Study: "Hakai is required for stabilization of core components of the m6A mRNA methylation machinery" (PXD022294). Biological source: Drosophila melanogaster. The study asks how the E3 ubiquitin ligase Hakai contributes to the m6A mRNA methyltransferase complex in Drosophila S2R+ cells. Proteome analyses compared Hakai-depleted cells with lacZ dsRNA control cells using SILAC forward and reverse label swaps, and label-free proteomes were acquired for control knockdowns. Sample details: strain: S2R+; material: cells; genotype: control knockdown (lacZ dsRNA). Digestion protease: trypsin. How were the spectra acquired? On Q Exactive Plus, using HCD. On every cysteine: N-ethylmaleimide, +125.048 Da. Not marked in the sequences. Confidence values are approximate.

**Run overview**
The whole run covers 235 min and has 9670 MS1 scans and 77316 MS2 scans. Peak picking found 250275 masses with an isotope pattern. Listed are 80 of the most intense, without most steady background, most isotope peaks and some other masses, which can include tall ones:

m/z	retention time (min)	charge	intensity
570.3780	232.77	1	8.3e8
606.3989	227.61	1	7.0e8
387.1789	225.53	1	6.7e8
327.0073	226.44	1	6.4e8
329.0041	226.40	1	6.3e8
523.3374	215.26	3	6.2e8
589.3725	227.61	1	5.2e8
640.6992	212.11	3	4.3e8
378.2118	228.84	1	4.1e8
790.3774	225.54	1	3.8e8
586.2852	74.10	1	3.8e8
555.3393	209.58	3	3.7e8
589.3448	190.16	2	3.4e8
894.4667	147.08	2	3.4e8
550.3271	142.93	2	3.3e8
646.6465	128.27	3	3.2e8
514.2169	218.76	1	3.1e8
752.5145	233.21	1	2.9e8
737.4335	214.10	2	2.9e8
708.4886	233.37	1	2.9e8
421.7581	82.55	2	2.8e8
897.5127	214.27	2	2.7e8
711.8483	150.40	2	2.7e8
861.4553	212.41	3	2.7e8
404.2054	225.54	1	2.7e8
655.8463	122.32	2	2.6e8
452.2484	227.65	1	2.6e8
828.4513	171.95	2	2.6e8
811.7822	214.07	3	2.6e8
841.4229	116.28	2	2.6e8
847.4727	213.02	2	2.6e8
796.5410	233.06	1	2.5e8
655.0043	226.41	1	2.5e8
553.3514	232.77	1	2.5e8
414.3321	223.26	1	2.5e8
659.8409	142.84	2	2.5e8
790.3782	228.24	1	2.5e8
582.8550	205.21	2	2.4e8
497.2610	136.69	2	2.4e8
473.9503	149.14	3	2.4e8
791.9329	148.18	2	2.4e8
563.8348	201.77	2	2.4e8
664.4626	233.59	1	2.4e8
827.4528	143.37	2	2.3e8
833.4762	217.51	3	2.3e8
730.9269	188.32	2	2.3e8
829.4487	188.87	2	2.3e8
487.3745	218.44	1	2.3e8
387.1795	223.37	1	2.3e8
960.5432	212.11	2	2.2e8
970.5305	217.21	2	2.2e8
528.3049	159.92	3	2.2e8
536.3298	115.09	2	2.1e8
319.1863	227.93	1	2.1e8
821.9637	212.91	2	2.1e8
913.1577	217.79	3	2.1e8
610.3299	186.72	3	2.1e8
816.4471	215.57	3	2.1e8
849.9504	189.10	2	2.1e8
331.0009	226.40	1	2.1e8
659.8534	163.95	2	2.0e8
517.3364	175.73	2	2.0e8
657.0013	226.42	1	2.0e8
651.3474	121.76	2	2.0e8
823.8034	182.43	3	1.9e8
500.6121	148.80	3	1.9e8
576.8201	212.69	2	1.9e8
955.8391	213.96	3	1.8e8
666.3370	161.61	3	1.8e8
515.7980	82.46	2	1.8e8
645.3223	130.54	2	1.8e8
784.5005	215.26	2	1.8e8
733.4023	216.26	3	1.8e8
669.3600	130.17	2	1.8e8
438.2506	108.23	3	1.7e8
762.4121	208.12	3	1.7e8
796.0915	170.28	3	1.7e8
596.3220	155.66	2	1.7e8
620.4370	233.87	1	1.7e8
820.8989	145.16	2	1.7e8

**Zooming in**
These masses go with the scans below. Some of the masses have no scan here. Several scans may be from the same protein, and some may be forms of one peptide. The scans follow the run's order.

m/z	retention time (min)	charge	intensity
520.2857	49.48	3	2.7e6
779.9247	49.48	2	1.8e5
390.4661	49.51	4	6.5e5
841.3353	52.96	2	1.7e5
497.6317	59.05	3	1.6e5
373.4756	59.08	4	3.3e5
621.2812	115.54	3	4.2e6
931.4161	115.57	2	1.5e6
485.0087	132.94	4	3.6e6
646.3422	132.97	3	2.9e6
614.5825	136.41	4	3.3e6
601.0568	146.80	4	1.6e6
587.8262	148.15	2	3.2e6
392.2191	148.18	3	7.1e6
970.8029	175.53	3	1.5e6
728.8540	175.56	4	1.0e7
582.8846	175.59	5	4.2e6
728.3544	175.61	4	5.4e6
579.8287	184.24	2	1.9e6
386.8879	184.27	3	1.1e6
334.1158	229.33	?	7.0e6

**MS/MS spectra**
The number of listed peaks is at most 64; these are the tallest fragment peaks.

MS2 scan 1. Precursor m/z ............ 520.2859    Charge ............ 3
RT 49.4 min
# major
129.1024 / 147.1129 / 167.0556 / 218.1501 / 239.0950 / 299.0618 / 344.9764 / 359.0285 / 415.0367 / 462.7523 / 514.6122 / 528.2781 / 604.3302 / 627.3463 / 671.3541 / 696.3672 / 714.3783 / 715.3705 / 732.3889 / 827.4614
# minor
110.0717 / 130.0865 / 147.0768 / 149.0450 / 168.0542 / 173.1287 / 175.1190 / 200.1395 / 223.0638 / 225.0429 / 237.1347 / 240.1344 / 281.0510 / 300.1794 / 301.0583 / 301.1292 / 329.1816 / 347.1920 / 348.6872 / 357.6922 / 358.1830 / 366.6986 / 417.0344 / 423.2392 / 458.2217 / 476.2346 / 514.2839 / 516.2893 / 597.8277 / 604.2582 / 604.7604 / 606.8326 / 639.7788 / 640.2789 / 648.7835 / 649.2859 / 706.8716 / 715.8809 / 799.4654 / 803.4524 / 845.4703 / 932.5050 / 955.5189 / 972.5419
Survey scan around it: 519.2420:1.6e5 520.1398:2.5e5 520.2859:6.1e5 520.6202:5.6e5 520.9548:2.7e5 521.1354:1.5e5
Peptide candidates:
#1 IREEVSIQKEEAK, 0.99
Peak labels: 129.1024 y1-H2O, 130.0865 y1-NH3, 147.1129 y1, 200.1395 y2-H2O, 218.1501 y2, 329.1816 y3-H2O, 347.1920 y3, 348.6872 b6-H2O++, 357.6922 b6++, 358.1830 y6-NH3++, 366.6986 y6++, 423.2392 y7++, 458.2217 y4-H2O, 476.2346 y4, 514.2839 precursor-H2O+++, 514.6122 precursor-NH3+++, 516.2893 y9++, 528.2781 b4, 597.8277 b10-H2O++, 604.3302 y5, 606.8326 b10++, 627.3463 b5, 671.3541 b11++, 696.3672 b6-H2O, 706.8716 b12++, 714.3783 b6, 732.3889 y6, 799.4654 a7, 827.4614 b7, 845.4703 y7, 932.5050 y8, 955.5189 b8

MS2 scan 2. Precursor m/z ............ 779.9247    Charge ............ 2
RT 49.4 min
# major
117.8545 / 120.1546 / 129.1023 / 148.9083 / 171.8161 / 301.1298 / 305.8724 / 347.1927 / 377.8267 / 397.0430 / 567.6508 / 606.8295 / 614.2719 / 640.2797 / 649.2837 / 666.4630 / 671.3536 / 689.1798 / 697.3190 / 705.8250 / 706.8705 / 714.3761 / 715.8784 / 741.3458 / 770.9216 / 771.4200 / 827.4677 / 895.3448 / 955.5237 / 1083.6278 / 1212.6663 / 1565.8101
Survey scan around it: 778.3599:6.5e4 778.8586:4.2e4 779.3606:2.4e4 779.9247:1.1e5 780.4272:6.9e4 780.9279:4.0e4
Same neutral mass as scan 1, at another charge and at about the same time. The peaks in common include scan 1's b6, b7, b8, b10++, b11++, b12++ and y3.
Peptide candidates:
#1 IREEVSIQKEEAK, 0.99
Peak labels: 129.1023 y1-H2O, 347.1927 y3, 606.8295 b10++, 671.3536 b11++, 706.8705 b12++, 714.3761 b6, 770.9216 precursor-H2O++, 771.4200 precursor-NH3++, 827.4677 b7, 955.5237 b8, 1083.6278 b9, 1212.6663 b10

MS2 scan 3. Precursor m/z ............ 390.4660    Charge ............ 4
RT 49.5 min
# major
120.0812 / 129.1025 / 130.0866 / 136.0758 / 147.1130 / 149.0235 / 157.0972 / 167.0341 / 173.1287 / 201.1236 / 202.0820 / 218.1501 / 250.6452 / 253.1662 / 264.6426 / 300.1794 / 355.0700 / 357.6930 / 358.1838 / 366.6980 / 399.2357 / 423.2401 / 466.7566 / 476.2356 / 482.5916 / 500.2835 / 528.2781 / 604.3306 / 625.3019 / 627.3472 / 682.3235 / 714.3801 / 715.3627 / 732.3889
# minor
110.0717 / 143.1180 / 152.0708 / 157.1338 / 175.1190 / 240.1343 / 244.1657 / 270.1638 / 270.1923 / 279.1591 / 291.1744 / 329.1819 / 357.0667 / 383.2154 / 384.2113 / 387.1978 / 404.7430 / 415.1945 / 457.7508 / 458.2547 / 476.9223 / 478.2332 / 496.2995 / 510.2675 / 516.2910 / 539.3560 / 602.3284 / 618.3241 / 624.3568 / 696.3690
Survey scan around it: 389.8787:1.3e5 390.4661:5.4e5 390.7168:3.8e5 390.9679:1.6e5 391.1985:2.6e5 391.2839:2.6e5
Same neutral mass as scan 1, in a different charge state and at about the same time. Shared peaks include that scan's y1, y2, y4, y5, y6, y6++, y7++ and y9++.
Peptide candidates:
#1 IREEVSIQKEEAK, 0.99
Peak labels: 129.1025 y1-H2O, 130.0866 y1-NH3, 147.1130 y1, 201.1236 y2-NH3, 218.1501 y2, 253.1662 b2-NH3, 264.6426 b4++, 270.1923 b2, 329.1819 y3-H2O, 357.6930 b6++, 358.1838 y6-NH3++, 366.6980 y6++, 399.2357 b3, 415.1945 int. REE, 423.2401 y7++, 457.7508 y8-H2O++, 458.2547 y8-H2O++ M+1, 466.7566 y8++, 476.2356 y4, 482.5916 y12+++, 500.2835 a4, 510.2675 b4-H2O, 516.2910 y9++, 528.2781 b4, 604.3306 y5, 627.3472 b5, 696.3690 b6-H2O, 714.3801 b6, 715.3627 y6-NH3, 732.3889 y6

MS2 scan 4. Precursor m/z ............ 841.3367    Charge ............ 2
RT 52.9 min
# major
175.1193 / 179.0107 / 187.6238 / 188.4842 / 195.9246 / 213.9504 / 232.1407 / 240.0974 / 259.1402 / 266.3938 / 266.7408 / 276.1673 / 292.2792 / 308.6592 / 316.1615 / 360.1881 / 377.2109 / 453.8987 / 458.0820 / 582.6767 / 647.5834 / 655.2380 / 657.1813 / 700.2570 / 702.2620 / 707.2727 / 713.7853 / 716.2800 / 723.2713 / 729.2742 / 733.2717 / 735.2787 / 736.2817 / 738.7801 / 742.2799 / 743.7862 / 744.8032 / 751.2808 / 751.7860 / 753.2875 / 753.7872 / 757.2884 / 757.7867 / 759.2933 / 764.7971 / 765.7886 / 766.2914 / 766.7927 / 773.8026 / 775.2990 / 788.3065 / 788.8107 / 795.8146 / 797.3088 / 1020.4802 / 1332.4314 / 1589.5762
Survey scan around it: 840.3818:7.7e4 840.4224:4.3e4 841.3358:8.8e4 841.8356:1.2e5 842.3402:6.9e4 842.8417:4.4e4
Peptide candidates: unknown

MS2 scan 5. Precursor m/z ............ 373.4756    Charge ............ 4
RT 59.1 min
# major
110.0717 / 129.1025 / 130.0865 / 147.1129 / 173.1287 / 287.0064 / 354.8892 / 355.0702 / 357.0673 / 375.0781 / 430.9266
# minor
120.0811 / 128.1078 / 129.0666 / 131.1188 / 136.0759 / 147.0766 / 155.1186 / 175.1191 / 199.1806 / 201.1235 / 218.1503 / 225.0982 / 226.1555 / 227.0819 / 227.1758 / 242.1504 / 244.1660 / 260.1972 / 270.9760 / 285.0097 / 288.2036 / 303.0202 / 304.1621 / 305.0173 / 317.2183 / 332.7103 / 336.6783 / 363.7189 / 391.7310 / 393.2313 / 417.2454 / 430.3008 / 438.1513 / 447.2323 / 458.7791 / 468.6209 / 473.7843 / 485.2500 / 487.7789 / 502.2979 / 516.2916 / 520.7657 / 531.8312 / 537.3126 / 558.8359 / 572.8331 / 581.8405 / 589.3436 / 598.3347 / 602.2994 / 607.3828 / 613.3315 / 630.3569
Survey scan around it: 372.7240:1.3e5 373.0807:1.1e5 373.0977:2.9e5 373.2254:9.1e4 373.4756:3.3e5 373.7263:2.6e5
Peptide candidates:
#1 SLIDNRKPHIVAK, 0.99
Peak labels: 110.0717 immonium H, 129.1025 y1-H2O, 130.0865 y1-NH3, 147.1129 y1, 173.1287 a2, 201.1235 b2, 218.1503 y2, 317.2183 y3, 332.7103 y6++, 354.8892 y9+++, 393.2313 y10+++, 430.3008 y4, 430.9266 y11+++, 468.6209 y12+++, 531.8312 y9++, 589.3436 y10++

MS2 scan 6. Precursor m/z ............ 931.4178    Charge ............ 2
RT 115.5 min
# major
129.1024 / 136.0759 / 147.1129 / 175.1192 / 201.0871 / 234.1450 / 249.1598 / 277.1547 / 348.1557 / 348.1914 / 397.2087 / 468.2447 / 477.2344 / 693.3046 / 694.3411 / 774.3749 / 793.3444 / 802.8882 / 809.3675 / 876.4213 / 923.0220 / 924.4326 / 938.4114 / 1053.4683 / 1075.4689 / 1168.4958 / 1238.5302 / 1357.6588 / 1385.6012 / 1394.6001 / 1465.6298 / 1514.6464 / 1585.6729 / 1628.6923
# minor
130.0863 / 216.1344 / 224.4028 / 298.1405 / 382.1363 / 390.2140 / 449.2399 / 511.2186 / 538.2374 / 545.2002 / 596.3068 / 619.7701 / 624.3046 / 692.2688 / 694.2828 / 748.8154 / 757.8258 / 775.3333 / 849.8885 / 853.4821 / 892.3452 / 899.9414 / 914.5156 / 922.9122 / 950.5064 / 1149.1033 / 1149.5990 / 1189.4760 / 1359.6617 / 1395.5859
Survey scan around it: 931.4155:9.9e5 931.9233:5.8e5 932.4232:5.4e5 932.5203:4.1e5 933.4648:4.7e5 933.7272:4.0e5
Peptide candidates:
#1 YIAEFYHEDPEAYSK, 0.99
Peak labels: 129.1024 y1-H2O, 130.0863 y1-NH3, 136.0759 immonium Y, 147.1129 y1, 201.0871 int. AE, 216.1344 y2-H2O, 234.1450 y2, 249.1598 a2, 277.1547 b2, 298.1405 int. PEA, 348.1557 int. AEF, 348.1914 b3, 382.1363 int. HED, 397.2087 y3, 449.2399 a4, 468.2447 y4, 477.2344 b4, 511.2186 int. AEFY, 538.2374 y9++, 545.2002 int. YHED, 596.3068 a5, 619.7701 y10++, 624.3046 b5, 693.3046 y11++, 694.3411 y6, 748.8154 y12-H2O++, 757.8258 y12++, 793.3444 y13++, 809.3675 y7, 849.8885 y14++, 922.9122 precursor-NH3++, 924.4326 b7, 938.4114 y8, 1053.4683 b8, 1075.4689 y9, 1168.4958 b9, 1238.5302 y10, 1385.6012 y11, 1394.6001 b11, 1465.6298 b12, 1514.6464 y12, 1585.6729 y13, 1628.6923 b13

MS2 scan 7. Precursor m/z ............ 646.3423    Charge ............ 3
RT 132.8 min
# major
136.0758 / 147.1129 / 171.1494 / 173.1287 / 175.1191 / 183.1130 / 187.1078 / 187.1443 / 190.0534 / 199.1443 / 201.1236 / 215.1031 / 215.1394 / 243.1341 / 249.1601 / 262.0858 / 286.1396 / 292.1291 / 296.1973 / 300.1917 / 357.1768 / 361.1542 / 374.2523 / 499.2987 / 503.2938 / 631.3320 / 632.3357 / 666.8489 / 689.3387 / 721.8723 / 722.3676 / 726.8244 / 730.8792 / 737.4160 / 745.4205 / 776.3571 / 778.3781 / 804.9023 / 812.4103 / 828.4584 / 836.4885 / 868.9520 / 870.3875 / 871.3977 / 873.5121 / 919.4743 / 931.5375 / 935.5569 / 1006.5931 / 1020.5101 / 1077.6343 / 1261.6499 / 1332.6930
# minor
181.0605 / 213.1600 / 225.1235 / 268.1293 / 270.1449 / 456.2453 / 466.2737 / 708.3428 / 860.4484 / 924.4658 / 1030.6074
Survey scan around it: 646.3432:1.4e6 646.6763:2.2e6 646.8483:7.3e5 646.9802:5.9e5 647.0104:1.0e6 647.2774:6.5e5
Peptide candidates:
#1 VTLYQASWDKLEEARK, 0.99
Peak labels: 136.0758 immonium Y, 147.1129 y1, 173.1287 a2, 183.1130 b2-H2O, 187.1443 int. TL-CO, 201.1236 b2, 215.1394 int. TL, 225.1235 int. LE-H2O, 243.1341 int. LE, 292.1291 int. YQ, 296.1973 b3-H2O, 374.2523 y3, 503.2938 y4, 631.3320 y10++, 632.3357 y5, 666.8489 y11++, 721.8723 y12-H2O++, 722.3676 y12-NH3++, 730.8792 y12++, 745.4205 y6, 812.4103 y13++, 868.9520 y14++, 873.5121 y7, 919.4743 y15++, 1261.6499 y10, 1332.6930 y11

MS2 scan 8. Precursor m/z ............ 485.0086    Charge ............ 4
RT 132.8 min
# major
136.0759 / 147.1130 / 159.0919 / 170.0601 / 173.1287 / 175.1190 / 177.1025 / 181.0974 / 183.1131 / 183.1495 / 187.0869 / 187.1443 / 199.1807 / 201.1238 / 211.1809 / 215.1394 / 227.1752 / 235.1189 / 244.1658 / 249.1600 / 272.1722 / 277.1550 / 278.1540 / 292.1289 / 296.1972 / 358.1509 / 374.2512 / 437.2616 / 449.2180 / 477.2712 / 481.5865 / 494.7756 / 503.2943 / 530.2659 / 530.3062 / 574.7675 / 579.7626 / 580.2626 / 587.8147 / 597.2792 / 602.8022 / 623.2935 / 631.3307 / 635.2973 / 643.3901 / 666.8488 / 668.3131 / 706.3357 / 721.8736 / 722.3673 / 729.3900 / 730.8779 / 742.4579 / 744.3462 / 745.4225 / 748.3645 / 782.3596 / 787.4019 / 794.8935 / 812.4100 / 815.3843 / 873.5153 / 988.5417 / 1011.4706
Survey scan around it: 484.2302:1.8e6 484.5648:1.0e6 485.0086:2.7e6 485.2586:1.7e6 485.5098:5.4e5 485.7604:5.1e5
Same neutral mass as scan 7, at another charge and at about the same time. The peaks in common include scan 7's y3, y4, y6, y7, y10++, y11++, y12++ and y13++.
Peptide candidates:
#1 VTLYQASWDKLEEARK, 0.99
Peak labels: 136.0759 immonium Y, 147.1130 y1, 159.0919 immonium W, 173.1287 a2, 183.1131 b2-H2O, 187.1443 int. TL-CO, 201.1238 b2, 215.1394 int. TL, 249.1600 int. LY-CO, 277.1550 int. LY, 292.1289 int. YQ, 296.1972 b3-H2O, 374.2512 y3, 437.2616 y7++, 477.2712 b4, 494.7756 y8++, 503.2943 y4, 587.8147 y9++, 631.3307 y10++, 666.8488 y11++, 721.8736 y12-H2O++, 722.3673 y12-NH3++, 730.8779 y12++, 745.4225 y6, 812.4100 y13++, 873.5153 y7, 988.5417 y8
Apparently also in the isolation window: GFPHGTFAWGNMK [z=3] - 278.1540 y2, 449.2180 y4, 597.2792 b6, 635.2973 y5, 706.3357 y6, 744.3462 b7, 815.3843 b8, 1011.4706 y9

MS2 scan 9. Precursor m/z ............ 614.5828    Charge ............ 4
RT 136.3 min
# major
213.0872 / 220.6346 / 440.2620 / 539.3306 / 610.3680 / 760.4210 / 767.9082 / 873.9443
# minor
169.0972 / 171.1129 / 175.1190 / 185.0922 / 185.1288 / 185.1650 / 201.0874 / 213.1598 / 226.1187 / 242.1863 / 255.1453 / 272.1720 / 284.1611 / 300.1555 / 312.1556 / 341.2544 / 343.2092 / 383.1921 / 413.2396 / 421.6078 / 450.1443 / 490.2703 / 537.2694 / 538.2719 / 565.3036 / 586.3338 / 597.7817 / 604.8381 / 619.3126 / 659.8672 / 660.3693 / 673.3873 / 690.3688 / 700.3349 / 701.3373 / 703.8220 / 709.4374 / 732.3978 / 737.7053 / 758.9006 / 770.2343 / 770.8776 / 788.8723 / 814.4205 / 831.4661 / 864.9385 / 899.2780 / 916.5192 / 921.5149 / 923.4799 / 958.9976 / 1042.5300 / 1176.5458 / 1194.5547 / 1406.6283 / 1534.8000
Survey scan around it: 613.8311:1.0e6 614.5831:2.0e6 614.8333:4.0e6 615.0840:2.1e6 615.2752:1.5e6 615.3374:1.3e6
Peptide candidates:
#1 VLKPPGGGHTNIFSEPDVAVPAPR, 0.99
Peak labels: 169.0972 int. PA, 171.1129 int. VA, 175.1190 y1, 185.0922 int. PD-CO, 185.1650 a2, 213.0872 int. PD, 213.1598 b2, 220.6346 y4++, 242.1863 int. LK, 255.1453 y2-NH3, 272.1720 y2, 312.1556 int. PDV, 341.2544 b3, 343.2092 y3, 383.1921 int. PDVA, 413.2396 b9-H2O++, 440.2620 y4, 539.3306 y5, 586.3338 b12++, 610.3680 y6, 659.8672 b13++, 660.3693 b13++ M+1, 690.3688 y13-H2O++, 709.4374 y7, 758.9006 b15-H2O++, 767.9082 b15++, 864.9385 b17-H2O++, 873.9443 b17++, 921.5149 y9, 923.4799 b18++, 958.9976 b19++, 1534.8000 b15
Apparently also in the isolation window: EAIALLEPM[Oxidation]VK [z=2] - 201.0874 b2, 490.2703 y4, 619.3126 y5, 732.3978 y6, 916.5192 y8

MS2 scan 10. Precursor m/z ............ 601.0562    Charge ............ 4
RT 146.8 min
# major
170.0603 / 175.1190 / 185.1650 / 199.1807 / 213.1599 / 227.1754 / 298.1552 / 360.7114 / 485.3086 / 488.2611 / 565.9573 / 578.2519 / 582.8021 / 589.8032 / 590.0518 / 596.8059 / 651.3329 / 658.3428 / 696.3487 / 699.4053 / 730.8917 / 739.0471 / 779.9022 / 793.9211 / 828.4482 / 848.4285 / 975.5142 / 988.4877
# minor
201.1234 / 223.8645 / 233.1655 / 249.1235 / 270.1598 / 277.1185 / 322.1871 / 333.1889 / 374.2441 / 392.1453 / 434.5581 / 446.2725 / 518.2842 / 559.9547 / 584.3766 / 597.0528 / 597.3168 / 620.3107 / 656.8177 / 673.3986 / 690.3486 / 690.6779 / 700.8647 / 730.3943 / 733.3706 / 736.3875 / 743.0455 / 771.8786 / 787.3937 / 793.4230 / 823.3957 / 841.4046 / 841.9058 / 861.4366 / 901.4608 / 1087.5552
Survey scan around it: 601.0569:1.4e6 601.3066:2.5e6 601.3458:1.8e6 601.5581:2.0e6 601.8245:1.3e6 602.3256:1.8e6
Peptide candidates:
#1 WKDLYHSAVHEVTDLRFER, 0.99
Peak labels: 175.1190 y1, 298.1552 b2-NH3, 360.7114 y5++, 434.5581 y10+++, 518.2842 y8++, 565.9573 y14+++, 582.8021 y9++, 596.8059 precursor-NH3++++, 597.0528 precursor-NH3++++ M+1, 620.3107 y15+++, 651.3329 y10++, 696.3487 y17+++, 700.8647 y11++, 733.3706 b12++, 736.3875 y12++, 739.0471 y18+++, 779.9022 y13++, 841.4046 b14++, 841.9058 b14++ M+1, 848.4285 y14++
Apparently also in the isolation window: LVSCNLLSAR [z=2] - 213.1599 b2, 333.1889 y3, 446.2725 y4, 673.3986 y6, 901.4608 y7, 988.4877 y8, 1087.5552 y9

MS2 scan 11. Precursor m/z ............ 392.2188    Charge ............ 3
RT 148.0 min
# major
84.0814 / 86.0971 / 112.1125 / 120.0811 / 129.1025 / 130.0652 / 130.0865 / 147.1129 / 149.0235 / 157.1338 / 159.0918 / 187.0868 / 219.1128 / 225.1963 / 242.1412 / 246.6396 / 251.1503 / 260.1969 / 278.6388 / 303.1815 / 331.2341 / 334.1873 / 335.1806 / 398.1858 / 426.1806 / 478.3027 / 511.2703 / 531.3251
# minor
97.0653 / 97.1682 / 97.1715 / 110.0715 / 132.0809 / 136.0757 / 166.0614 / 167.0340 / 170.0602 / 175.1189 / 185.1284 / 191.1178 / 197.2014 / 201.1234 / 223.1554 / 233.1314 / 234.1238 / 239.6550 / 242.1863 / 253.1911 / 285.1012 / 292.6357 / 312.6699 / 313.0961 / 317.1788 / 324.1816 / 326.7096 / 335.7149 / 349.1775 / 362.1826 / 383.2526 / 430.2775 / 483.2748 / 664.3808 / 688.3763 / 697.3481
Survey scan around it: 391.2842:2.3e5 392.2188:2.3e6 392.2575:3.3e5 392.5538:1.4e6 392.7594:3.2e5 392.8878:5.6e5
Peptide candidates:
#1 LHM[Oxidation]LWFALK, 0.99
Peak labels: 84.0814 immonium K-NH3, 86.0971 immonium L/I, 110.0715 immonium H, 120.0811 immonium F, 129.1025 y1-H2O, 130.0865 y1-NH3, 147.1129 y1, 157.1338 int. AL-CO, 159.0918 immonium W, 185.1284 int. AL, 191.1178 int. FA-CO, 219.1128 int. FA, 223.1554 a2, 239.6550 y4++, 242.1863 y2-H2O, 251.1503 b2, 260.1969 y2, 285.1012 int. HM[Oxidation], 324.1816 y5-NH3++, 331.2341 y3, 334.1873 b3-CH4SO, 349.1775 b5++, 398.1858 b3, 478.3027 y4, 483.2748 a4, 511.2703 b4, 664.3808 y5, 697.3481 b5

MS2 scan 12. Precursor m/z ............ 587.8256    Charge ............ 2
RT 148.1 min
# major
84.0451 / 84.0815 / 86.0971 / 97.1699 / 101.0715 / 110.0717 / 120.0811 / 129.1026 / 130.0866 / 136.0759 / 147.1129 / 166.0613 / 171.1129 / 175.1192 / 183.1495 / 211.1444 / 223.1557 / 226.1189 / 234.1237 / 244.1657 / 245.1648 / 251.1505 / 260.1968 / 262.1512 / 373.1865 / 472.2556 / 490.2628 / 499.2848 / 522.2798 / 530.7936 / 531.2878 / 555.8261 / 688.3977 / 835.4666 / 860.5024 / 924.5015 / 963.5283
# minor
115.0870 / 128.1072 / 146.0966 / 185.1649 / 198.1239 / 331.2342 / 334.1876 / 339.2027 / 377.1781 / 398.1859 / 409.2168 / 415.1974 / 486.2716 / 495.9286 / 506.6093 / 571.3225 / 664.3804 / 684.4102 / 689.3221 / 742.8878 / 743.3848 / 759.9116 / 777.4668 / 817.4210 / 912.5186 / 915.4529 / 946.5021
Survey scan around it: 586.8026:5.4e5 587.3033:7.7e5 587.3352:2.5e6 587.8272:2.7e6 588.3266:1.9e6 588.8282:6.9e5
The same neutral mass as scan 11, at another charge and at about the same time. Recurring here: that scan's b2, b3, y1, y2, y3 and y5.
Peptide candidates:
#1 LHM[Oxidation]LWFALK, 0.99
Peak labels: 84.0815 immonium K-NH3, 86.0971 immonium L/I, 110.0717 immonium H, 120.0811 immonium F, 129.1026 y1-H2O, 130.0866 y1-NH3, 147.1129 y1, 223.1557 a2, 251.1505 b2, 260.1968 y2, 331.2342 y3, 334.1876 b3-CH4SO, 398.1859 b3, 499.2848 y8-CH4SO++, 531.2878 y8++, 555.8261 precursor-CH4SO++, 664.3804 y5, 777.4668 y6, 860.5024 y7-CH4SO, 915.4529 b7, 924.5015 y7

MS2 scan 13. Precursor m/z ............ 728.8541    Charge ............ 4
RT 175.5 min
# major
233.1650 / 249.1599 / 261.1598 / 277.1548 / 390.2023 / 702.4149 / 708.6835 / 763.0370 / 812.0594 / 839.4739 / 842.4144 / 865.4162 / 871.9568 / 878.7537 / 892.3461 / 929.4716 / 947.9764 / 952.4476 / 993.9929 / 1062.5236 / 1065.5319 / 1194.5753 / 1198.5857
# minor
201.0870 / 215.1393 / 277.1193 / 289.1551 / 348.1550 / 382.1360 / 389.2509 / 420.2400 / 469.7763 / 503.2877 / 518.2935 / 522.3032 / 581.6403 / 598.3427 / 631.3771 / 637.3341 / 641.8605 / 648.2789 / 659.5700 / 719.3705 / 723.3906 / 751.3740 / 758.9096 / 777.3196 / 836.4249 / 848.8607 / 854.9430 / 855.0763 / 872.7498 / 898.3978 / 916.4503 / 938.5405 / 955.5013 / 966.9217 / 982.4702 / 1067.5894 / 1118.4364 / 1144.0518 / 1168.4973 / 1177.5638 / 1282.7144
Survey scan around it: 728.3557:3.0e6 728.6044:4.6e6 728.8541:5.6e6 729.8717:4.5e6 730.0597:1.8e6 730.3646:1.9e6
Peptide candidates:
#1 YIAEFYHEDPEAYSKEVHALETLR as its M+2 isotope, 0.99
Peak labels: 201.0870 int. AE, 215.1393 int. TL, 249.1599 a2, 277.1193 int. EF, 277.1548 b2, 348.1550 int. AEF, 382.1360 int. HED, 389.2509 y3, 420.2400 y7++, 469.7763 y8++, 518.2935 y4, 581.6403 y15+++, 598.3427 y10++, 631.3771 y5, 641.8605 y11++, 702.4149 y6, 708.6835 y18+++, 723.3906 y12++, 758.9096 y13++, 763.0370 y19+++, 812.0594 y20+++, 839.4739 y7, 855.0763 y21+++, 871.9568 y15++, 878.7537 y22+++, 916.4503 y23+++, 929.4716 y16++, 938.5405 y8, 993.9929 y17++, 1062.5236 y18++, 1067.5894 y9, 1144.0518 y19++, 1168.4973 b9, 1282.7144 y11

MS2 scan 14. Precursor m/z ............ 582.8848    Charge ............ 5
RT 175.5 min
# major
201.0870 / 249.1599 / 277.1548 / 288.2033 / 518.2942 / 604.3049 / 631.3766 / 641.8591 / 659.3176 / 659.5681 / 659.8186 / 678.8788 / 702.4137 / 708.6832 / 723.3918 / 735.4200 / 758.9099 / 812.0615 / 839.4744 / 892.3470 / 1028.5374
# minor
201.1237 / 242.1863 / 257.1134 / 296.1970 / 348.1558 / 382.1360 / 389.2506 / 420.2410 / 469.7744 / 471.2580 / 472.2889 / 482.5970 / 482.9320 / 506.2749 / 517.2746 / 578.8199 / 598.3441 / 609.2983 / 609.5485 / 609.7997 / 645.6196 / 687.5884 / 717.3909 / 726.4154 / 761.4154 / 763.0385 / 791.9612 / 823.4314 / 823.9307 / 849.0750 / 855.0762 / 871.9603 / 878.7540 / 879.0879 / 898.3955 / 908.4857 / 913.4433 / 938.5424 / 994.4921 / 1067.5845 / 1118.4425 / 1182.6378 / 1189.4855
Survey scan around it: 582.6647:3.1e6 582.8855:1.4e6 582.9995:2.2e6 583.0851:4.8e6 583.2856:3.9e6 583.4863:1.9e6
Peptide candidates:
#1 YIAEFYHEDPEAYSKEVHALETLR, 0.99
Peak labels: 201.0870 int. AE, 249.1599 a2, 277.1548 b2, 288.2033 y2, 348.1558 int. AEF, 382.1360 int. HED, 389.2506 y3, 420.2410 y7++, 469.7744 y8++, 482.5970 y12+++, 482.9320 y12+++ M+1, 506.2749 y13+++, 518.2942 y4, 598.3441 y10++, 631.3766 y5, 641.8591 y11++, 702.4137 y6, 708.6832 y18+++, 723.3918 y12++, 758.9099 y13++, 763.0385 y19+++, 812.0615 y20+++, 823.4314 y14++, 823.9307 y14++ M+1, 839.4744 y7, 855.0762 y21+++, 871.9603 y15++, 878.7540 y22+++, 879.0879 y22+++ M+1, 938.5424 y8, 1067.5845 y9
Apparently also in the isolation window: YLLSLKPDVLSNDLR [z=3] - 517.2746 y4, 604.3049 y5, 717.3909 y6, 1028.5374 y9

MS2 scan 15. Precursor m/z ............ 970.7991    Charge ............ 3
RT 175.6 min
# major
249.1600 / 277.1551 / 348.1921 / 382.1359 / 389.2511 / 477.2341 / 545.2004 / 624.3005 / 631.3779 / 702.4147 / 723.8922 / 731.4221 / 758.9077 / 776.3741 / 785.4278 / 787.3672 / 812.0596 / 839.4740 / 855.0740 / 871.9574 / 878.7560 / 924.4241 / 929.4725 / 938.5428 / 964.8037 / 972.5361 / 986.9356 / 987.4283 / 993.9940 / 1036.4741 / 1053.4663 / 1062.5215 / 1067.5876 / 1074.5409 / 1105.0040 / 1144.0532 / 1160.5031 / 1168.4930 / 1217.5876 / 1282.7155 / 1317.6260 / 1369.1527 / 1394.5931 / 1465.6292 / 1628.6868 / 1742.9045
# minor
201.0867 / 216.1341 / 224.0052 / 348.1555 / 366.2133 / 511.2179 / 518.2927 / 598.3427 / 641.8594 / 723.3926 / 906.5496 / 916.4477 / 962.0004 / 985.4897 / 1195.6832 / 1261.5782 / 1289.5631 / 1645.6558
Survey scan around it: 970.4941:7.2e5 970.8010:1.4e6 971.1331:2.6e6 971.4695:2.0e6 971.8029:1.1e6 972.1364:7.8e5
Same neutral mass as scan 14, in a different charge state and at about the same time. The peaks in common include scan 14's y9, y10++, y11++, y12++, y13++, y15++, y21+++ and y22+++.
Peptide candidates:
#1 YIAEFYHEDPEAYSKEVHALETLR, 0.99
Peak labels: 201.0867 int. AE, 216.1341 int. SK, 249.1600 a2, 277.1551 b2, 348.1555 int. AEF, 348.1921 b3, 382.1359 int. HED, 389.2511 y3, 477.2341 b4, 511.2179 int. AEFY, 518.2927 y4, 545.2004 int. YHED, 598.3427 y10++, 624.3005 b5, 631.3779 y5, 641.8594 y11++, 702.4147 y6, 723.3926 y12++, 723.8922 y12++ M+1, 758.9077 y13++, 787.3672 b6, 839.4740 y7, 855.0740 y21+++, 871.9574 y15++, 878.7560 y22+++, 916.4477 y23+++, 924.4241 b7, 929.4725 y16++, 938.5428 y8, 964.8037 precursor-H2O+++, 986.9356 b16++, 993.9940 y17++, 1036.4741 b17++, 1053.4663 b8, 1062.5215 y18++, 1067.5876 y9, 1105.0040 b18++, 1144.0532 y19++, 1168.4930 b9, 1195.6832 y10, 1217.5876 y20++, 1261.5782 b21++, 1282.7155 y11, 1317.6260 y22++, 1394.5931 b11, 1465.6292 b12, 1628.6868 b13, 1742.9045 y15

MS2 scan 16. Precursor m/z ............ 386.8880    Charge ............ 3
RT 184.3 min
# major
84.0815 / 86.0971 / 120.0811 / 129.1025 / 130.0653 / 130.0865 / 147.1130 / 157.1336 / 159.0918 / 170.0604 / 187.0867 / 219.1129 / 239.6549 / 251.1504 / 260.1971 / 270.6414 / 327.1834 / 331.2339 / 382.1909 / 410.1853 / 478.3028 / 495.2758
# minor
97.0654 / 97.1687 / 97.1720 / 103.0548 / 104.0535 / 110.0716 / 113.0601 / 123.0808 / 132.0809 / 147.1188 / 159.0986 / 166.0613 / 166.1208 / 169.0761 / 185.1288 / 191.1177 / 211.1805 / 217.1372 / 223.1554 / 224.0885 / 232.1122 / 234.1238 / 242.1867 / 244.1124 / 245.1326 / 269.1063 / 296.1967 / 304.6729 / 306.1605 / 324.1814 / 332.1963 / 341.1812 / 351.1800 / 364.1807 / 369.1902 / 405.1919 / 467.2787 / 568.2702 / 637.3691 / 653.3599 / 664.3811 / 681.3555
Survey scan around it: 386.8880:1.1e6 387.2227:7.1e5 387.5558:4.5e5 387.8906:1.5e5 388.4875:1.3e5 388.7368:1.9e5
Compared with scan 11, the neutral mass is about 15.99 Da lighter. Recurring here: that scan's b2, y1, y2, y3, y4, y4++ and y5. Shifted by that mass, divided by the ion's charge: scan 11's b3 to 382.1909, b4 to 495.2758, b5 to 681.3555, b5++ to 341.1812.
Peptide candidates:
#1 LHMLWFALK, 0.99
Peak labels: 84.0815 immonium K-NH3, 86.0971 immonium L/I, 104.0535 immonium M, 110.0716 immonium H, 120.0811 immonium F, 129.1025 y1-H2O, 130.0865 y1-NH3, 147.1130 y1, 157.1336 int. AL-CO, 159.0918 immonium W, 166.1208 y3++, 185.1288 int. AL, 191.1177 int. FA-CO, 217.1372 int. ML-CO, 219.1129 int. FA, 223.1554 a2, 239.6549 y4++, 242.1867 y2-H2O, 245.1326 int. ML, 251.1504 b2, 260.1971 y2, 269.1063 int. HM, 324.1814 y5-NH3++, 331.2339 y3, 332.1963 int. FAL, 341.1812 b5++, 364.1807 b3-H2O, 382.1909 b3, 405.1919 int. WFA, 467.2787 a4, 478.3028 y4, 495.2758 b4, 568.2702 int. HMLW, 653.3599 a5, 664.3811 y5, 681.3555 b5

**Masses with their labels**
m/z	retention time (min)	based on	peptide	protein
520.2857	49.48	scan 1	IREEVSIQKEEAK	GEO05313p1 (Q9VI56)
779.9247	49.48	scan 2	IREEVSIQKEEAK	GEO05313p1 (Q9VI56)
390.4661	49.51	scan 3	IREEVSIQKEEAK	GEO05313p1 (Q9VI56)
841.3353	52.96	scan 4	unlabelled	-
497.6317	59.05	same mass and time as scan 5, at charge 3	SLIDNRKPHIVAK	mop
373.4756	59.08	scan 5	SLIDNRKPHIVAK	mop
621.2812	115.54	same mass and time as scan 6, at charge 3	YIAEFYHEDPEAYSK	mop
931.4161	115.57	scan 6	YIAEFYHEDPEAYSK	mop
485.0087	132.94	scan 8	VTLYQASWDKLEEARK	mop
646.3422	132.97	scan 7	VTLYQASWDKLEEARK	mop
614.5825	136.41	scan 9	VLKPPGGGHTNIFSEPDVAVPAPR	GEO05313p1 (Q9VI56)
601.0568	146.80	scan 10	WKDLYHSAVHEVTDLRFER	mop
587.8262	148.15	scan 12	LHM[Oxidation]LWFALK	mop
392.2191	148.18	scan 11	LHM[Oxidation]LWFALK	mop
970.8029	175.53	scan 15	YIAEFYHEDPEAYSKEVHALETLR	mop
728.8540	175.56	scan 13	YIAEFYHEDPEAYSKEVHALETLR as its M+2 isotope	mop
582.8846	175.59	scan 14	YIAEFYHEDPEAYSKEVHALETLR	mop
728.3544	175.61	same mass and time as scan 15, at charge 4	YIAEFYHEDPEAYSKEVHALETLR	mop
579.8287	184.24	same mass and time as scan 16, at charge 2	LHMLWFALK	mop
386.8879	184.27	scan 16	LHMLWFALK	mop
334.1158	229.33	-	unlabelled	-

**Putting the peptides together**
- Scans 1, 2, 3 and 9: 2 peptides of GEO05313p1 (Dmel\CG1943, Q9VI56). These scans cover residues 20-43 and 70-82 of its 118 residues.
- Scans 5, 6, 7, 8, 10, 11, 12, 13, 14, 15 and 16: 6 peptides of SD03094p (mop, Q960G3). These scans cover residues 7-15, 29-52, 93-111, 192-204 and 274-289 of its 1838 residues.